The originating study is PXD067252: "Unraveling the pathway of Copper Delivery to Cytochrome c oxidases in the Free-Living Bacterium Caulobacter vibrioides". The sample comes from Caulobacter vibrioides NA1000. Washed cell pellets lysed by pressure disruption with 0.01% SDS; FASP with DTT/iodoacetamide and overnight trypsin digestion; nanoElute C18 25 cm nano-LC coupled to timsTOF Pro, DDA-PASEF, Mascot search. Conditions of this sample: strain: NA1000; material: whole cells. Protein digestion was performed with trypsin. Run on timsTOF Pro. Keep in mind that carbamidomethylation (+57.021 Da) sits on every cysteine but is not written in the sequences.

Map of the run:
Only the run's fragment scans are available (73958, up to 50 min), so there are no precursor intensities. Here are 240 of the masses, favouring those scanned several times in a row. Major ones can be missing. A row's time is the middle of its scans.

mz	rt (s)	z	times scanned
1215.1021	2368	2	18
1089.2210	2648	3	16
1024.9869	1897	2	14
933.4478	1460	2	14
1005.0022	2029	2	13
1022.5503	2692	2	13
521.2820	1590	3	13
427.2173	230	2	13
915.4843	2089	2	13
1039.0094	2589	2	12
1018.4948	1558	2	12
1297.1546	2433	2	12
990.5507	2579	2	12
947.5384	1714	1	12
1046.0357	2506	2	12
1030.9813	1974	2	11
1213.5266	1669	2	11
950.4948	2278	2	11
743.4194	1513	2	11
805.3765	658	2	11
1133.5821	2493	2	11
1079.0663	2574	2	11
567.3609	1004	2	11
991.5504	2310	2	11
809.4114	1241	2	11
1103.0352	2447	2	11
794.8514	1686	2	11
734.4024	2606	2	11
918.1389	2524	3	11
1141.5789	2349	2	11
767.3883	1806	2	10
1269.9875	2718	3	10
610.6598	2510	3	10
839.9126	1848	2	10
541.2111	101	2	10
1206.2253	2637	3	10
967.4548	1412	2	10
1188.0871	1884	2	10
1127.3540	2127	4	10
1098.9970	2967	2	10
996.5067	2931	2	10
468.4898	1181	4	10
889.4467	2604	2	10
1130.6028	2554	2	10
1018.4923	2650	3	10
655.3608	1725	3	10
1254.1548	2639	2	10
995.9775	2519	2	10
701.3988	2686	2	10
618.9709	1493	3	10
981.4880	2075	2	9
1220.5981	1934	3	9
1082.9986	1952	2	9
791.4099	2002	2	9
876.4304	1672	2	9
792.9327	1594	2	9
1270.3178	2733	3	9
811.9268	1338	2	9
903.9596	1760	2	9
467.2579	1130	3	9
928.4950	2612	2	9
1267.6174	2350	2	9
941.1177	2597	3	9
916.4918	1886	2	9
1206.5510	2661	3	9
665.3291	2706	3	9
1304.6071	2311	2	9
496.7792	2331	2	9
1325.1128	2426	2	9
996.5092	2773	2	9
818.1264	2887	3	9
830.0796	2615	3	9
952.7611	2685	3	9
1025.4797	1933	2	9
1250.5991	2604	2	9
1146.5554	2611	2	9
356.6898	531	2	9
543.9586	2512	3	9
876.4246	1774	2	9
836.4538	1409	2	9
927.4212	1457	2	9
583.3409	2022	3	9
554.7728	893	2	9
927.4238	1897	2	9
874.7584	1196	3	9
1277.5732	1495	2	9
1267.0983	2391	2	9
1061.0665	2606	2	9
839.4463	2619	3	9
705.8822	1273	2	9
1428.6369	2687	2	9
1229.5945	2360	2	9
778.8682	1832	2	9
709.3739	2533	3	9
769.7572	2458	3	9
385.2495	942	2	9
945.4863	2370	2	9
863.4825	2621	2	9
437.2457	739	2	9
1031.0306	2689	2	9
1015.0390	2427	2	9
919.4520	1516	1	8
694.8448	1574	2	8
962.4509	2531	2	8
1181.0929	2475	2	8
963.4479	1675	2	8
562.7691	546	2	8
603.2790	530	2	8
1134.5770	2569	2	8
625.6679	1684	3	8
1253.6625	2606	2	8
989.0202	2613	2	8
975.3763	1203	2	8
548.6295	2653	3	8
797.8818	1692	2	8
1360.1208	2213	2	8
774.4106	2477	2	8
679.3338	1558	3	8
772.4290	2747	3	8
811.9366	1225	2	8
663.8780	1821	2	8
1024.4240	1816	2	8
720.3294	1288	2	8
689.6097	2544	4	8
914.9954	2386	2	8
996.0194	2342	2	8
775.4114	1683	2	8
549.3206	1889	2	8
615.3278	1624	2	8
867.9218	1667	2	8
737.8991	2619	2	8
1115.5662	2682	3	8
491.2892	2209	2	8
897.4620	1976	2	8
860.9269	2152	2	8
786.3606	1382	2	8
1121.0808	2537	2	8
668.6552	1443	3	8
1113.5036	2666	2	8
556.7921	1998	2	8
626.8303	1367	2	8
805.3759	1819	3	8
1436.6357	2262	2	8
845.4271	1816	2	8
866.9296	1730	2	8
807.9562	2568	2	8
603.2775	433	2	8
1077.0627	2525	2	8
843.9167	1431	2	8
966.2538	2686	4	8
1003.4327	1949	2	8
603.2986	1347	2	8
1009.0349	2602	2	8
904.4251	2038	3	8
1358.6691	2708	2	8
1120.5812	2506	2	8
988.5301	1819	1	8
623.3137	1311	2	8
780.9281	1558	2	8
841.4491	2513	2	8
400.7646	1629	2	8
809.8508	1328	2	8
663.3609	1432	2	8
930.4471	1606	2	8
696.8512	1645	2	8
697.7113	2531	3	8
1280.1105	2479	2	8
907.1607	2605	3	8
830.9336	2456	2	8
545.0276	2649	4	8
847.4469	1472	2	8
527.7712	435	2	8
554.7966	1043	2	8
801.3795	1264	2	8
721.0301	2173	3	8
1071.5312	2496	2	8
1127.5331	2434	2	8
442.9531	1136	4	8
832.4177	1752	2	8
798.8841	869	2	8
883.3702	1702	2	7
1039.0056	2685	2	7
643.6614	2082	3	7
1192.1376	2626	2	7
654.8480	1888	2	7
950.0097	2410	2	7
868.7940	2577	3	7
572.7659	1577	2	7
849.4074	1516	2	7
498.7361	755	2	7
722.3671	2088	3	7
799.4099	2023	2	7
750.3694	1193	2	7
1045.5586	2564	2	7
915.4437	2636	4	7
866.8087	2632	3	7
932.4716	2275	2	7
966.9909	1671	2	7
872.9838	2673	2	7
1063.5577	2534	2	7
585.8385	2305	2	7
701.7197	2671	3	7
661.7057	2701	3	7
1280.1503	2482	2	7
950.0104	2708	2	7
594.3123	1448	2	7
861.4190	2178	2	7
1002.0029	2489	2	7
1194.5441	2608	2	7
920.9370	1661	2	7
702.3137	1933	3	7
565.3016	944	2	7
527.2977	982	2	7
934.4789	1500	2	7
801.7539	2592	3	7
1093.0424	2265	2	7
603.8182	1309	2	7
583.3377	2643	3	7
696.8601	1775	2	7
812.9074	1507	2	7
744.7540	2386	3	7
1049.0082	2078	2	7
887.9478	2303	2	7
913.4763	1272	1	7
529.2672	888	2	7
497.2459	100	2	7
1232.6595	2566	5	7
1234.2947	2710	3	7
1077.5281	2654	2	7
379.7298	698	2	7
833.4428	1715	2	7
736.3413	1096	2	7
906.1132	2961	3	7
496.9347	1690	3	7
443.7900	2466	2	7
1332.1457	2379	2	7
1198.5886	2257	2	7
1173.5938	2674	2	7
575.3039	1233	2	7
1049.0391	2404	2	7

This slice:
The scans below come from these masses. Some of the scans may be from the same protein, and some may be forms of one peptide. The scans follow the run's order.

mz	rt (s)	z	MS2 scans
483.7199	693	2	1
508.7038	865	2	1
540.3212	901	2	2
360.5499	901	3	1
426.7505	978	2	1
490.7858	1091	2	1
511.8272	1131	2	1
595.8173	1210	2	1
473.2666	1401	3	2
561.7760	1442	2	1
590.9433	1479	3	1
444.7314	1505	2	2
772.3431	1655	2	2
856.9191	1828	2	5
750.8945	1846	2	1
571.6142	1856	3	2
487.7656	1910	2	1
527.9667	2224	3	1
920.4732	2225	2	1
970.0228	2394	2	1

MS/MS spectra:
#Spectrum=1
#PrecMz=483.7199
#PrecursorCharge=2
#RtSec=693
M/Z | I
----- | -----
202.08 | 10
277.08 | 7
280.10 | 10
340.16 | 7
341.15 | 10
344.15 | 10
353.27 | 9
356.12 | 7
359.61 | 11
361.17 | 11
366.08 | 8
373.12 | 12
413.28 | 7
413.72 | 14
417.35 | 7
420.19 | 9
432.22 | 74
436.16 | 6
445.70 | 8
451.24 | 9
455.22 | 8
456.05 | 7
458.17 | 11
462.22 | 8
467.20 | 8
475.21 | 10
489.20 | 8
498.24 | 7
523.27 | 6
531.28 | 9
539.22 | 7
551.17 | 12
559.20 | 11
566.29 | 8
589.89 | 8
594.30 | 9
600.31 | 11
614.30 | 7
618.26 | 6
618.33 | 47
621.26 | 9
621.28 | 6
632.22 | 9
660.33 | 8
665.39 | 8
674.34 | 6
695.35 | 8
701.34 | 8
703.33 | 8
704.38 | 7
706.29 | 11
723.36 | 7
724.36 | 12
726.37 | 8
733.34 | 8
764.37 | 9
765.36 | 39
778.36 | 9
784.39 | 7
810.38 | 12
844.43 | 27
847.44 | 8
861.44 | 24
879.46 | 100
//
Assigned peaks: 202.08: b2, 432.22: y4, 475.21: precursor-NH3²⁺, 531.28: y5, 600.31: y6-H2O, 618.33: y6, 765.36: y7
First choice: SNM[Oxidation]SVAADR, probability 0.99
Source protein: ASC-1 homology domain protein (CCNA_00804, A0A0H3C5L6)

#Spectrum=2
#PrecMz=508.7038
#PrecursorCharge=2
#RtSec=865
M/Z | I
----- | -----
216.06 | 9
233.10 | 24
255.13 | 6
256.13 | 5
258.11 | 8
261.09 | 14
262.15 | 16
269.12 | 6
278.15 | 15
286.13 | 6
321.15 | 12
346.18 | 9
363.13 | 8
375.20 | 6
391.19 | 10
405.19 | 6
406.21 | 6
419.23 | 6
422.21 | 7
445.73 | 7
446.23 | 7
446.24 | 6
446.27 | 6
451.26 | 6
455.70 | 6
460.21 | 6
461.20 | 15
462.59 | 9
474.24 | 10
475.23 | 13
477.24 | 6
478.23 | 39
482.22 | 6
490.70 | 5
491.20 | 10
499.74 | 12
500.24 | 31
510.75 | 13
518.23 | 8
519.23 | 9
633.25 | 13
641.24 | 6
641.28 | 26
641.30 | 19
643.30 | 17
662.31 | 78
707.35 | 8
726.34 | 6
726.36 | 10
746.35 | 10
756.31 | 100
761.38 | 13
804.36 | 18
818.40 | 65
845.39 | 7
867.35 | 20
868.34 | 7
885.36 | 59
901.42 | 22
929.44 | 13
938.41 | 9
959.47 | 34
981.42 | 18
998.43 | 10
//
Assigned peaks: 233.10: a2, 261.09: b2, 262.15: y2, 321.15: y5²⁺, 391.19: y3, 460.21: y4-H2O, 461.20: y4-NH3, 478.23: y4, 641.30: y5, 756.31: y6, 867.35: y7-H2O, 868.34: y7-NH3, 885.36: y7
First choice: MEDYSESR, probability 0.99
Source protein: Photosensory histidine protein kinase LovK (lovK, A0A0H3C379)

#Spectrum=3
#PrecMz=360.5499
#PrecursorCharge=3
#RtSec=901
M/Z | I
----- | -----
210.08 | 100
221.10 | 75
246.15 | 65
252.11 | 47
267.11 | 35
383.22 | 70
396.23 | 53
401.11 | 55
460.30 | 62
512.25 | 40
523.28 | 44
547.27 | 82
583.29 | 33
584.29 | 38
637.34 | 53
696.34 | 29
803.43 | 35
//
Assigned peaks: 246.15: y2, 383.22: y3, 396.23: y7-H2O²⁺, 512.25: y4, 583.29: y5
First choice: KAALIAEHAR, probability 0.90
Source protein: Small ribosomal subunit protein uS15 (rpsO, B8GWZ1)

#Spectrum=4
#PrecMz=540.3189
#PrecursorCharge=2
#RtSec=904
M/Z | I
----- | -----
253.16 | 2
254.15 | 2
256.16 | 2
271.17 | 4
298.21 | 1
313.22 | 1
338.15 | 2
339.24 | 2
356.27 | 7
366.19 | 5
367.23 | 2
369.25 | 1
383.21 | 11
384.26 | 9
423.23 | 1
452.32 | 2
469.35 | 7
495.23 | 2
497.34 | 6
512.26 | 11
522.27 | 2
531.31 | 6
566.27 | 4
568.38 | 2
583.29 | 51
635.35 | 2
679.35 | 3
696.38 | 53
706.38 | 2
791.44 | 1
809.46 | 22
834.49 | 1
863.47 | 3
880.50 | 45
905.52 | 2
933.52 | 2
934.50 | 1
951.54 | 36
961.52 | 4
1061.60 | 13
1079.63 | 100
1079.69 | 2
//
The same neutral mass as scan 3, in a different charge state and at about the same time. Shared peaks include scan 3's y3, y4 and y5.
Assigned peaks: 253.16: b3-H2O, 254.15: b3-NH3, 256.16: internal AAL, 271.17: b3, 338.15: internal AEH, 356.27: a4, 366.19: y3-NH3, 367.23: b4-NH3, 369.25: internal AALI, 383.21: y3, 384.26: b4, 469.35: a5, 495.23: y4-NH3, 497.34: b5, 512.26: y4, 566.27: y5-NH3, 568.38: b6, 583.29: y5, 679.35: y6-NH3, 696.38: y6, 809.46: y7, 834.49: b8, 863.47: y8-NH3, 880.50: y8, 905.52: b9, 951.54: y9, 1079.63: precursor
First choice: KAALIAEHAR, probability 0.99
Source protein: Small ribosomal subunit protein uS15 (rpsO, B8GWZ1)

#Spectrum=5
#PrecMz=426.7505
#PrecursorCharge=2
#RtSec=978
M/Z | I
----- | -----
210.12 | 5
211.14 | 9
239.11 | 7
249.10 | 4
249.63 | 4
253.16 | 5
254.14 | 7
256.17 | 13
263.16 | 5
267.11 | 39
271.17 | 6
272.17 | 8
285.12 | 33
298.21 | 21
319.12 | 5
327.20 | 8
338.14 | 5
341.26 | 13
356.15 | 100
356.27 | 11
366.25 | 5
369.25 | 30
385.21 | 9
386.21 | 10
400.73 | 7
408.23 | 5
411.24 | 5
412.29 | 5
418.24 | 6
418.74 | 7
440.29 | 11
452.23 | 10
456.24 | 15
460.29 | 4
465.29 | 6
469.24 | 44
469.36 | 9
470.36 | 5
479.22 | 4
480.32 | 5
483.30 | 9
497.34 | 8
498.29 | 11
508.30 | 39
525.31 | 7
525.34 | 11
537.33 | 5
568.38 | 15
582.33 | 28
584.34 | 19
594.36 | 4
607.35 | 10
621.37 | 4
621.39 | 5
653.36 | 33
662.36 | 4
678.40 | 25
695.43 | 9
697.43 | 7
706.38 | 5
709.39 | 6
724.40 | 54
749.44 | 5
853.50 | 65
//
Compared with scan 4, this peptide measures about 227.14 Da lighter. The peaks in common include that scan's b3, b5 and b6. Shifted by that mass: that scan's y4 to 285.12 (y2 here), y5 to 356.15 (y3 here), y6 to 469.24 (y4 here), y7 to 582.33 (y5 here), y8 to 653.36 (y6 here).
Assigned peaks: 256.17: internal AAL, 267.11: y2-H2O, 271.17: b3, 285.12: y2, 298.21: internal ALI, 338.14: y3-H2O, 356.15: y3, 366.25: b4-H2O, 369.25: internal AALI, 418.24: precursor-NH3²⁺, 469.24: y4, 480.32: b5-NH3, 497.34: b5, 568.38: b6, 582.33: y5, 653.36: y6, 697.43: b7, 706.38: y7-H2O, 724.40: y7
First choice: KAALIAEH, probability 0.99
Source protein: Small ribosomal subunit protein uS15 (rpsO, B8GWZ1)

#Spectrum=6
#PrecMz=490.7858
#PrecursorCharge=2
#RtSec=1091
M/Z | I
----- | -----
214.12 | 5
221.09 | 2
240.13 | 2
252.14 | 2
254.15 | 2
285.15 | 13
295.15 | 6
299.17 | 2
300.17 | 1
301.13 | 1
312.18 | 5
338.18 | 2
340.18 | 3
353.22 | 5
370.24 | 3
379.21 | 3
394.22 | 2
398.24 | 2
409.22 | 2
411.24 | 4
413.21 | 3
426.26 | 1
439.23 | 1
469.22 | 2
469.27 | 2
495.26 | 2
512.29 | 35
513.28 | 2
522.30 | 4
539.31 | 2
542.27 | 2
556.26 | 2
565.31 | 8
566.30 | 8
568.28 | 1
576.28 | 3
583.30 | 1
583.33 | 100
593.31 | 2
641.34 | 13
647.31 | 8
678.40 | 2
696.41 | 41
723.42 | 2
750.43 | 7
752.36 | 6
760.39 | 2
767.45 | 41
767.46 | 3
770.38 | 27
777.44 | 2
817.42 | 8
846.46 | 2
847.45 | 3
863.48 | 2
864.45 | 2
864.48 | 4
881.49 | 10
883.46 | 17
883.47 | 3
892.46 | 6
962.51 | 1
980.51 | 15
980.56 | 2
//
Assigned peaks: 214.12: b2, 285.15: b3, 295.15: y2-NH3, 299.17: internal NAI, 312.18: y2, 338.18: internal TVH, 370.24: a4, 394.22: y3-NH3, 398.24: b4, 409.22: internal ATVH, 411.24: y3, 469.27: b5, 495.26: y4-NH3, 512.29: y4, 565.31: y5-H2O, 566.30: y5-NH3, 583.33: y5, 678.40: y6-H2O, 696.41: y6, 750.43: y7-NH3, 767.45: y7, 863.48: y8-H2O, 864.48: y8-NH3, 881.49: y8, 980.56: precursor
First choice: VNAIATVHR, probability 0.99
Source protein: Photosensory histidine protein kinase LovK (lovK, A0A0H3C379)

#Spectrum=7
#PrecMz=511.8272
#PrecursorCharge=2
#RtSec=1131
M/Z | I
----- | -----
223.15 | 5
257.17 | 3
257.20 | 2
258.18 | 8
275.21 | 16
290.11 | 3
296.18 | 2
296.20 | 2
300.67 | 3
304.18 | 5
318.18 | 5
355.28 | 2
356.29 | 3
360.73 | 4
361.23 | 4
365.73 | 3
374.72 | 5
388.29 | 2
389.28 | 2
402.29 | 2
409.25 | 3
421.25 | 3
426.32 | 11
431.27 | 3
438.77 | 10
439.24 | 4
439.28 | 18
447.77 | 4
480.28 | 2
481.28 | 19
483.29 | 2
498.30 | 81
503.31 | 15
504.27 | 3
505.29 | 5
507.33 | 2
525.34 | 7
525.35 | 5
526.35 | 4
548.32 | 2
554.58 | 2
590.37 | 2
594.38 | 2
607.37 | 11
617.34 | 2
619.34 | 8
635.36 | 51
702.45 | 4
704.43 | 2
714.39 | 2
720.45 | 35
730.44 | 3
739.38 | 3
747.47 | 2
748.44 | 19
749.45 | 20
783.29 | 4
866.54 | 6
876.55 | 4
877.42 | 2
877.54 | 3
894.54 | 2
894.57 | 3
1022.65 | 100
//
Assigned peaks: 257.20: y2-H2O, 258.18: y2-NH3, 275.21: y2, 318.18: b5²⁺, 355.28: a3, 365.73: b6-H2O²⁺, 374.72: b6²⁺, 388.29: y3, 438.77: b7²⁺, 481.28: b4-NH3, 498.30: b4, 503.31: precursor-NH3²⁺, 507.33: y4-H2O, 525.35: y4, 617.34: b5-H2O, 635.36: b5, 720.45: a6, 730.44: b6-H2O, 748.44: b6, 866.54: y7, 876.55: b7, 1022.65: precursor
First choice: RLLDHLKK, probability 0.99
Source protein: Small ribosomal subunit protein uS15 (rpsO, B8GWZ1)

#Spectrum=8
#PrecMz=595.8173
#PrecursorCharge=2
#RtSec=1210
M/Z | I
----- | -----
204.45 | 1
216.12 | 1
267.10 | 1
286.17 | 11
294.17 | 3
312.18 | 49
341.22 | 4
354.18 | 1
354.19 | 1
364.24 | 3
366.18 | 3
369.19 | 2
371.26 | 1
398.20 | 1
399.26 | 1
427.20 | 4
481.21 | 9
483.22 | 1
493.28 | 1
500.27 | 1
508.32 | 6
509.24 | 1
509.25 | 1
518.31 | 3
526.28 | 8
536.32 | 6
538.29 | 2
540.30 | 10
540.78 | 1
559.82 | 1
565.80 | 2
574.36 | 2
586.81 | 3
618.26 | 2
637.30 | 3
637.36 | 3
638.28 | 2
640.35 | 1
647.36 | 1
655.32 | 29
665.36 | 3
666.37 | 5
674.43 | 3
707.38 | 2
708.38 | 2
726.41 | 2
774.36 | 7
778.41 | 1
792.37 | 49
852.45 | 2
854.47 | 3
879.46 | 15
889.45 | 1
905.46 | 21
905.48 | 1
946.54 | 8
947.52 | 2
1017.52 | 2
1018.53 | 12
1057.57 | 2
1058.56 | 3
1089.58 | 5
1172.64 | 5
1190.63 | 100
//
Assigned peaks: 286.17: b3, 294.17: y2-H2O, 312.18: y2, 364.24: internal LLH, 366.18: internal HEV, 371.26: a4, 399.26: b4, 427.20: y3, 481.21: internal HEVD, 508.32: a5, 509.25: y4-NH3, 518.31: b5-H2O, 526.28: y4, 536.32: b5, 586.81: precursor-H2O²⁺, 637.30: y5-H2O, 637.36: a6, 638.28: y5-NH3, 647.36: b6-H2O, 655.32: y5, 665.36: b6, 774.36: y6-H2O, 792.37: y6, 879.46: b8, 905.46: y7, 1018.53: y8, 1089.58: y9, 1190.63: precursor
First choice: TALLHEVDHR, probability 0.99
Source protein: Photosensory histidine protein kinase LovK (lovK, A0A0H3C379)

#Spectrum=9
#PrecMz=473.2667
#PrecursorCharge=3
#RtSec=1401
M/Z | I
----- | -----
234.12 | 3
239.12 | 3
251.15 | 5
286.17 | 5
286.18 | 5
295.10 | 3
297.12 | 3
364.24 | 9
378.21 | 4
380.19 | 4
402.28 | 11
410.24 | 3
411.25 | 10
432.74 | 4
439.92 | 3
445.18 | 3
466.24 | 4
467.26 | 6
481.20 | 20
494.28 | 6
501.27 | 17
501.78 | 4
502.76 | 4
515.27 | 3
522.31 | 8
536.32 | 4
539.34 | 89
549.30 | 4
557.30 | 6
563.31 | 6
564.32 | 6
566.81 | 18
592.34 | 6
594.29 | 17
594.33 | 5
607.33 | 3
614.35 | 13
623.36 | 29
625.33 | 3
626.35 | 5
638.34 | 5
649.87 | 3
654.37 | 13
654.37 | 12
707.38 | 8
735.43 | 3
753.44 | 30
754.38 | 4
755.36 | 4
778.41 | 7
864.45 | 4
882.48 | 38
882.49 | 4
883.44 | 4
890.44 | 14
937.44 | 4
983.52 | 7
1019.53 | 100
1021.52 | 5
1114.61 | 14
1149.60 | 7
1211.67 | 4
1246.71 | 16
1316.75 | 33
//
Compared with scan 8, this peptide measures about 227.16 Da heavier. Shared peaks include that scan's b3 and b5. Moved by the same mass: scan 8's y2 to 539.34 (y4 here), y3 to 654.37 (y5 here), y4 to 753.44 (y6 here), y5 to 882.48 (y7 here), y6 to 1019.53 (y8 here).
Assigned peaks: 251.15: internal LH, 286.18: b3, 364.24: internal LLH, 378.21: y9³⁺, 380.19: internal LHE, 402.28: y3, 432.74: y7-H2O²⁺, 467.26: precursor-H2O³⁺, 481.20: internal HEVD, 501.27: y8-H2O²⁺, 522.31: y4-NH3, 536.32: b5, 539.34: y4, 566.81: y9²⁺, 614.35: y10-H2O²⁺, 623.36: y10²⁺, 649.87: y11-H2O²⁺, 654.37: y5, 735.43: y6-H2O, 753.44: y6, 882.48: y7, 1019.53: y8, 1114.61: y9-H2O, 1316.75: y11
First choice: TALLHEVDHRVK, probability 0.99
Source protein: Photosensory histidine protein kinase LovK (lovK, A0A0H3C379)

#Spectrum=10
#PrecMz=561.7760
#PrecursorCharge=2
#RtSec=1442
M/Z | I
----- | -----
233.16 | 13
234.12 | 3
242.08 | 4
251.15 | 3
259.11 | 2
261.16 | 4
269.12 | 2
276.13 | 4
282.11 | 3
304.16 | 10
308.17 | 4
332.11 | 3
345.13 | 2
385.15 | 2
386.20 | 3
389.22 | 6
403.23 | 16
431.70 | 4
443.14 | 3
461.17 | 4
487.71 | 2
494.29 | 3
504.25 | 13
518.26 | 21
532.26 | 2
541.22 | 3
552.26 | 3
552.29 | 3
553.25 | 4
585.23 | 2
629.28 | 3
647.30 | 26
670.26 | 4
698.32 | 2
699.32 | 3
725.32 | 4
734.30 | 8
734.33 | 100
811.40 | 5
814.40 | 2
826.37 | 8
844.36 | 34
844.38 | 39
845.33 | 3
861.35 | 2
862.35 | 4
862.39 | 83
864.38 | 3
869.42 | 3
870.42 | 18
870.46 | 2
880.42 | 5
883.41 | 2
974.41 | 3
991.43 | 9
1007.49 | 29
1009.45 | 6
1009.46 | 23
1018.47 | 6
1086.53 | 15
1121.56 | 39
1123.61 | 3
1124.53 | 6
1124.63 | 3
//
Assigned peaks: 233.16: a2, 261.16: b2, 276.13: internal FQ, 304.16: y2, 332.11: internal SED, 386.20: y3-NH3, 389.22: b3, 403.23: y3, 431.70: y7²⁺, 518.26: y4, 629.28: y5-H2O, 647.30: y5, 734.33: y6, 844.38: y7-H2O, 862.39: y7, 1009.46: y8
First choice: LFQSEDVER, probability 0.99
Source protein: Photosensory histidine protein kinase LovK (lovK, A0A0H3C379)

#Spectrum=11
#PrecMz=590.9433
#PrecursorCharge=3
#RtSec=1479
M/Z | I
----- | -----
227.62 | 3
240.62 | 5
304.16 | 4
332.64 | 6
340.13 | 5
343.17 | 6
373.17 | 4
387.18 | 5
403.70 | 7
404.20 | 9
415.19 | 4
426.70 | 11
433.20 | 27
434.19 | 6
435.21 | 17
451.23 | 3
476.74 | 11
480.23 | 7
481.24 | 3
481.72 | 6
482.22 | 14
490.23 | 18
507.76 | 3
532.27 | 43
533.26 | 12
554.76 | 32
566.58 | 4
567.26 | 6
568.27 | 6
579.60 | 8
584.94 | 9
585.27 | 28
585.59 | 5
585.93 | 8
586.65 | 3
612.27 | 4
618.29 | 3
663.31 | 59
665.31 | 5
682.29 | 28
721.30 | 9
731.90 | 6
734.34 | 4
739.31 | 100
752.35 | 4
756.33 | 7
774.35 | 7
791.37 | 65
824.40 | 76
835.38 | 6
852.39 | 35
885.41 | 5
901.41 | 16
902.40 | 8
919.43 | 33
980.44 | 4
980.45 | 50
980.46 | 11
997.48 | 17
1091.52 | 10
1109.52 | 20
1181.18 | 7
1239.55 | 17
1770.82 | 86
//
Assigned peaks: 240.62: b4²⁺, 304.16: y2, 332.64: b6-H2O²⁺, 343.17: b3, 373.17: internal SDGL, 387.18: y6-H2O²⁺, 415.19: y3-H2O, 426.70: b8²⁺, 433.20: y3, 480.23: b4, 481.72: b9-H2O²⁺, 482.22: b9-NH3²⁺, 507.76: y8-H2O²⁺, 532.27: y4, 554.76: b10²⁺, 567.26: b5, 584.94: precursor-H2O³⁺, 585.27: precursor-NH3³⁺, 663.31: y5, 682.29: b6, 721.30: b7-H2O, 734.34: b13²⁺, 739.31: b7, 774.35: y6-NH3, 791.37: y6, 824.40: a8, 852.39: b8, 901.41: y7-H2O, 902.40: y7-NH3, 919.43: y7, 980.45: b9, 1239.55: b11, 1770.82: precursor
First choice: ARDHSDGLQQMVEER, probability 0.99
Source protein: Photosensory histidine protein kinase LovK (lovK, A0A0H3C379)

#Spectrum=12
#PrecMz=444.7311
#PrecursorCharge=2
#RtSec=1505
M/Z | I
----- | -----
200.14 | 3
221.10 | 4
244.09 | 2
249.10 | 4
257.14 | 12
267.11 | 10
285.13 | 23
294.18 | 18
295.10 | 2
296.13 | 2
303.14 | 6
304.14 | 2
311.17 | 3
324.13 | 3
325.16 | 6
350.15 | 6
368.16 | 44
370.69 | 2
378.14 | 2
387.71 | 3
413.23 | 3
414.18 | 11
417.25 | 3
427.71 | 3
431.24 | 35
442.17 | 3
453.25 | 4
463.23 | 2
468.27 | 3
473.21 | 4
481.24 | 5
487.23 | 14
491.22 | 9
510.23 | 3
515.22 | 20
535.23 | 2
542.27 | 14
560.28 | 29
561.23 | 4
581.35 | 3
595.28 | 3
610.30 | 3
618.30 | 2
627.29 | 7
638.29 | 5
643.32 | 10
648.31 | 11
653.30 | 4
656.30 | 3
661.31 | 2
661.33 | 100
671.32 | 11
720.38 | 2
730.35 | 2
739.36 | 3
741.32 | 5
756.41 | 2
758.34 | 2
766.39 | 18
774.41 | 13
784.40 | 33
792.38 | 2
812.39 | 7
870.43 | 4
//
Assigned peaks: 200.14: a2, 294.18: y2, 311.17: b3-H2O, 350.15: internal TEH-H2O, 368.16: internal TEH, 387.71: y6²⁺, 413.23: y3-H2O, 414.18: internal EHF, 431.24: y3, 481.24: internal LTEH, 515.22: internal TEHF, 542.27: y4-H2O, 560.28: y4, 595.28: b5, 643.32: y5-H2O, 661.33: y5, 756.41: y6-H2O, 774.41: y6
First choice: NLTEHFK, probability 0.99
Source protein: Small ribosomal subunit protein uS15 (rpsO, B8GWZ1)

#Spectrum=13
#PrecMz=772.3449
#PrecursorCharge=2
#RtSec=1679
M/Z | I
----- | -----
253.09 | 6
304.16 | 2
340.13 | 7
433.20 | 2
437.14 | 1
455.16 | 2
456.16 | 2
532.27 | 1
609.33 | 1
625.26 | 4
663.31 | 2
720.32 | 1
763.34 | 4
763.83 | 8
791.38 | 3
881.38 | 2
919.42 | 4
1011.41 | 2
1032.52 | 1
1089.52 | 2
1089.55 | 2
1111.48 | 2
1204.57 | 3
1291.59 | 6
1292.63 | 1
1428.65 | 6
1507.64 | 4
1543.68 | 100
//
Relative to scan 11, the neutral mass is about 227.13 Da lighter. The peaks in common include that scan's y2, y3, y4, y5, y6 and y7. Moved by the same mass: scan 11's b4 to 253.09 (b2 here), b5 to 340.13 (b3 here), b6 to 455.16 (b4 here), b8 to 625.26 (b6 here).
Assigned peaks: 253.09: b2, 304.16: y2, 340.13: b3, 433.20: y3, 437.14: b4-H2O, 455.16: b4, 532.27: y4, 625.26: b6, 663.31: y5, 763.34: precursor-H2O²⁺, 763.83: precursor-NH3²⁺, 791.38: y6, 881.38: b8, 919.42: y7, 1032.52: y8, 1089.55: y9, 1111.48: b10, 1204.57: y10, 1291.59: y11, 1428.65: y12, 1543.68: precursor
First choice: DHSDGLQQMVEER, probability 0.99
Source protein: Photosensory histidine protein kinase LovK (lovK, A0A0H3C379)

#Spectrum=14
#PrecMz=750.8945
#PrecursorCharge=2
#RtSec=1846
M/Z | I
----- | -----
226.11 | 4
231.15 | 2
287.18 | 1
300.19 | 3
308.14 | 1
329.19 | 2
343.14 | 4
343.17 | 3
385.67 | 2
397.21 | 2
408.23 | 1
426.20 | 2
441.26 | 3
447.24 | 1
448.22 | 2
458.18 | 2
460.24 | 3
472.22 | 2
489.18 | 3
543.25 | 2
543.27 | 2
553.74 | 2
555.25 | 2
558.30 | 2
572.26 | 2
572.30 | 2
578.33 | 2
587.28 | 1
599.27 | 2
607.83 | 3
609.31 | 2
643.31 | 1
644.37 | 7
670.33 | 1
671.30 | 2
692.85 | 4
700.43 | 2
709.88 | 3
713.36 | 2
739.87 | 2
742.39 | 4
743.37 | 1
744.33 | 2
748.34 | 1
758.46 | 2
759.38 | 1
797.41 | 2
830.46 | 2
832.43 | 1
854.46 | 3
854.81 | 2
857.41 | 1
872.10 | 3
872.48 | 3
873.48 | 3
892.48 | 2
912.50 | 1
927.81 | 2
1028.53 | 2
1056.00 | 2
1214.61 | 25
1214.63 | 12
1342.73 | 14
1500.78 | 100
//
Assigned peaks: 287.18: b3, 644.37: y6, 742.39: precursor-NH3²⁺, 744.33: b8, 854.46: y8-H2O, 857.41: b9, 872.48: y8, 1214.61: y12, 1342.73: y13, 1500.78: precursor
First choice: GTKPGGMDLVVEAAR, probability 0.90
Source protein: Heme:hemopexin-binding protein (CCNA_00639, A0A0H3C583)

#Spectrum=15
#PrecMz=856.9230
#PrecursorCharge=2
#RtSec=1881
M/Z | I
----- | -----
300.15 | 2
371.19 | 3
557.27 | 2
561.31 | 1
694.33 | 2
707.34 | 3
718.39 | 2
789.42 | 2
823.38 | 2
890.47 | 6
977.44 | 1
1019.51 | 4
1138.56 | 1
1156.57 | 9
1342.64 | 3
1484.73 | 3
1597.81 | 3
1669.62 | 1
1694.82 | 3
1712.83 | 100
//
Assigned peaks: 300.15: b3, 371.19: b4, 557.27: b5, 694.33: b6, 707.34: y13²⁺, 718.39: y7, 789.42: y8, 823.38: b7, 890.47: y9, 977.44: b9-H2O, 1019.51: y10, 1138.56: y11-H2O, 1156.57: y11, 1342.64: y12, 1484.73: y14, 1597.81: y15, 1712.83: precursor
First choice: DLAAWHETASANASLR, probability 0.99
Source protein: ASC-1 homology domain protein (CCNA_00804, A0A0H3C5L6)

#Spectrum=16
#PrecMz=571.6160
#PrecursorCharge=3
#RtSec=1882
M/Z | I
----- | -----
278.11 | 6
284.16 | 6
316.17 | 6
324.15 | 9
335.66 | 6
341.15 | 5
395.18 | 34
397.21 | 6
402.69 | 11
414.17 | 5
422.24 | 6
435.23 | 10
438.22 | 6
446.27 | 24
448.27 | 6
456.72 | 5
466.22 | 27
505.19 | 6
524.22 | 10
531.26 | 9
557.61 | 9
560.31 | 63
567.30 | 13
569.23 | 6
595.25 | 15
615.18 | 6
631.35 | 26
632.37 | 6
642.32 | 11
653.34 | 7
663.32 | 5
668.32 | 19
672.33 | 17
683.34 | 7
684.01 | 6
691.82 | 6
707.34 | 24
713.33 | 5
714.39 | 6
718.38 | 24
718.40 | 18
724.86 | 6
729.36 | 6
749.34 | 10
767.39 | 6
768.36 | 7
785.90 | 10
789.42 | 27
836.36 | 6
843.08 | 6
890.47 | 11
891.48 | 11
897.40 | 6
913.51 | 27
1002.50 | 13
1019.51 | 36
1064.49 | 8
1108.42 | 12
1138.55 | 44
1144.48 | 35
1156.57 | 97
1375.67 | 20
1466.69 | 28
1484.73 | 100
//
The same neutral mass as scan 15, at another charge and at about the same time. The peaks in common include scan 15's y7, y8, y9, y10, y11, y13²⁺ and y14.
Assigned peaks: 324.15: internal WH, 446.27: y4, 466.22: internal AAWH, 560.31: y5, 631.35: y6, 663.32: y12-NH3²⁺, 707.34: y13²⁺, 713.33: b14²⁺, 718.38: y7, 789.42: y8, 890.47: y9, 891.48: y9 isotope, 1002.50: y10-NH3, 1019.51: y10, 1064.49: b10-H2O, 1138.55: y11-H2O, 1156.57: y11, 1466.69: y14-H2O, 1484.73: y14
First choice: DLAAWHETASANASLR, probability 0.99
Source protein: ASC-1 homology domain protein (CCNA_00804, A0A0H3C5L6)

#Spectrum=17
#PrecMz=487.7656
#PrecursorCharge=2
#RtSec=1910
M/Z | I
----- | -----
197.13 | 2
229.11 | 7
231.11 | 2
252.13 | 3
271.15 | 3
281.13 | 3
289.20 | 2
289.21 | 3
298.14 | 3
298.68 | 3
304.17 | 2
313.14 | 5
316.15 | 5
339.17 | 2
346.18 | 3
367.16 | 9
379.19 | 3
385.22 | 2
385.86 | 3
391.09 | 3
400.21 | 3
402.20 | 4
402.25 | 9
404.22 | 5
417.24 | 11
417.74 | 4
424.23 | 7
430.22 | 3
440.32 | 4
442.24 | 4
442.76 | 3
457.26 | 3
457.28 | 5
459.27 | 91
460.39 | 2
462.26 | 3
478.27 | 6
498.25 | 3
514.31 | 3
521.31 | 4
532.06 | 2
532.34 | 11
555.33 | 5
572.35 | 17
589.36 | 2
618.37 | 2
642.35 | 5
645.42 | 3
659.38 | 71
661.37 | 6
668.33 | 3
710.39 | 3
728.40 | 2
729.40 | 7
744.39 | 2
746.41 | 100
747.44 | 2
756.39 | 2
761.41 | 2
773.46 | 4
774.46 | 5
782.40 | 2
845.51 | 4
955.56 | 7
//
Assigned peaks: 298.14: b3-H2O, 316.15: b3, 385.22: y4-NH3, 402.25: y4, 442.24: y5-NH3, 459.27: y5, 498.25: b5-H2O, 555.33: y6-NH3, 572.35: y6, 642.35: y7-NH3, 659.38: y7, 728.40: y8-H2O, 746.41: y8, 782.40: b9-H2O
First choice: DLSSIGGGLR, probability 0.99
Source protein: Heme:hemopexin-binding protein (CCNA_00639, A0A0H3C583)

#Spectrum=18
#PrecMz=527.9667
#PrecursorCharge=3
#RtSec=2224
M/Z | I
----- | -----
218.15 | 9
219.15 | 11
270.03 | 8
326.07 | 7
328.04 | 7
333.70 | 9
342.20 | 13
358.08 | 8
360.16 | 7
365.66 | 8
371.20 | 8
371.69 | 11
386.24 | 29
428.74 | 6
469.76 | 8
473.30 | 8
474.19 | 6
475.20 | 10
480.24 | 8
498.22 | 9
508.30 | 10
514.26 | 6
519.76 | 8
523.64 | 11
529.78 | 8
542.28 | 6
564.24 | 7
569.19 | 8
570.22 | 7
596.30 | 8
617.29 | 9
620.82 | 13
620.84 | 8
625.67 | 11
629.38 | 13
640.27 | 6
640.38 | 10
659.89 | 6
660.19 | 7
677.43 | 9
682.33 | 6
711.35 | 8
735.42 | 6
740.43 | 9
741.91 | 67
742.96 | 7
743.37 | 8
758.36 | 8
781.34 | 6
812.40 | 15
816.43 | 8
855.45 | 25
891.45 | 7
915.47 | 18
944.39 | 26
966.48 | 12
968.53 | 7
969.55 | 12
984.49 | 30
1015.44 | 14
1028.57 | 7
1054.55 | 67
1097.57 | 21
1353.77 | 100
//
Assigned peaks: 218.15: y2, 342.20: b3, 386.24: y4, 514.26: internal DLER, 542.28: b9²⁺, 620.84: y11²⁺, 741.91: y13²⁺, 855.45: b7, 1353.77: y12
First choice: VELDLERVEIPAAK, probability 0.99
Source protein: Photosensory histidine protein kinase LovK (lovK, A0A0H3C379)

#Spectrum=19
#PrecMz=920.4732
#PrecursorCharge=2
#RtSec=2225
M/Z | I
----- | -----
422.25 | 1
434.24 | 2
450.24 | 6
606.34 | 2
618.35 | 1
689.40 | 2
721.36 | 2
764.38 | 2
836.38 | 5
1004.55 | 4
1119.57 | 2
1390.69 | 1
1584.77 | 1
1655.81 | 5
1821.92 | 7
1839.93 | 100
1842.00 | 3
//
Assigned peaks: 422.25: a5, 434.24: y4, 450.24: b5, 606.34: b7, 618.35: y6, 689.40: y7, 721.36: b8, 764.38: y15²⁺, 836.38: b9, 1004.55: y10, 1119.57: y11, 1390.69: y14, 1584.77: y16, 1655.81: y17, 1839.93: precursor
First choice: LAAGHGVDDPFAAAISATR, probability 0.99
Source protein: Photosensory histidine protein kinase LovK (lovK, A0A0H3C379)

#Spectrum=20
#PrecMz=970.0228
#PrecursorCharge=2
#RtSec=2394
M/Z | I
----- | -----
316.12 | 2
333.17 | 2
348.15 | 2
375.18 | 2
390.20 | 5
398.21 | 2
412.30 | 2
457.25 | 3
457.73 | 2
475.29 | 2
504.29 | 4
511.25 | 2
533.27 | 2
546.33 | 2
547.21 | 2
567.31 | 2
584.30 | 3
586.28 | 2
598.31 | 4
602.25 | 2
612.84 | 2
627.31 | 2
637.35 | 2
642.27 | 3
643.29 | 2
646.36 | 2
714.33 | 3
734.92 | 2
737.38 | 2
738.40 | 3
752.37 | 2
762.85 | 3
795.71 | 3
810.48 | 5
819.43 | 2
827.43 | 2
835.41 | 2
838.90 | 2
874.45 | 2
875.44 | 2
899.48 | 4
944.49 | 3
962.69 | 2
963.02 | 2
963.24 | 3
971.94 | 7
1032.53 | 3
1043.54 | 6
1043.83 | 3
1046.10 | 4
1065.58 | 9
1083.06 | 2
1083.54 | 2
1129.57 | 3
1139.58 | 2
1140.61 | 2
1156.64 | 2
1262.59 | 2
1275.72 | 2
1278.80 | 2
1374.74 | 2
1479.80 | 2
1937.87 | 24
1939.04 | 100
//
Assigned peaks: 333.17: y3, 390.20: b3, 637.35: y13²⁺, 737.38: b6, 738.40: b14-H2O²⁺, 810.48: y8, 874.45: b7, 1065.58: y11, 1129.57: b10, 1939.04: precursor
First choice: FELLYAHPSAPPLGLGEK, probability 0.90
Source protein: Heme:hemopexin-binding protein (CCNA_00639, A0A0H3C583)

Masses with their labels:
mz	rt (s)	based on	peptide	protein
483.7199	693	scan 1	SNM[Oxidation]SVAADR	ASC-1 homology domain protein (A0A0H3C5L6)
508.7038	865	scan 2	MEDYSESR	lovK
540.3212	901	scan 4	KAALIAEHAR	rpsO
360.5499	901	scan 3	KAALIAEHAR	rpsO
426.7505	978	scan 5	KAALIAEH	rpsO
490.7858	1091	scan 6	VNAIATVHR	lovK
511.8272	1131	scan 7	RLLDHLKK	rpsO
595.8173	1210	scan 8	TALLHEVDHR	lovK
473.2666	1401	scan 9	TALLHEVDHRVK	lovK
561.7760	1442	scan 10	LFQSEDVER	lovK
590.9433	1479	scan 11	ARDHSDGLQQMVEER	lovK
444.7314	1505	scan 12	NLTEHFK	rpsO
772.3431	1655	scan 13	DHSDGLQQMVEER	lovK
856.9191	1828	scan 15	DLAAWHETASANASLR	ASC-1 homology domain protein (A0A0H3C5L6)
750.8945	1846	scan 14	GTKPGGMDLVVEAAR	Heme:hemopexin-binding protein (A0A0H3C583)
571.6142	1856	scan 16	DLAAWHETASANASLR	ASC-1 homology domain protein (A0A0H3C5L6)
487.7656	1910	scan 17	DLSSIGGGLR	Heme:hemopexin-binding protein (A0A0H3C583)
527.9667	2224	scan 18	VELDLERVEIPAAK	lovK
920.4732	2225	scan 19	LAAGHGVDDPFAAAISATR	lovK
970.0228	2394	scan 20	FELLYAHPSAPPLGLGEK	Heme:hemopexin-binding protein (A0A0H3C583)

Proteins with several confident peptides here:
- Scans 1, 15 and 16: 2 peptides of ASC-1 homology domain protein (CCNA_00804, A0A0H3C5L6). These scans cover residues 99-114 and 128-136 of its 161 residues.
- Scans 2, 6, 8, 9, 10, 11, 13, 18 and 19: 9 peptides of Photosensory histidine protein kinase LovK (lovK, A0A0H3C379). These scans cover residues 1-8, 14-32, 146-160, 172-183, 216-224, 226-234 and 259-272 of its 368 residues.
- Scans 3, 4, 5, 7 and 12: 4 peptides of Small ribosomal subunit protein uS15 (rpsO, B8GWZ1). These scans cover residues 8-17, 38-44 and 65-72 of its 89 residues.
- Scans 14, 17 and 20: 3 peptides of Heme:hemopexin-binding protein (CCNA_00639, A0A0H3C583). These scans cover residues 169-183, 475-484 and 493-510 of its 541 residues.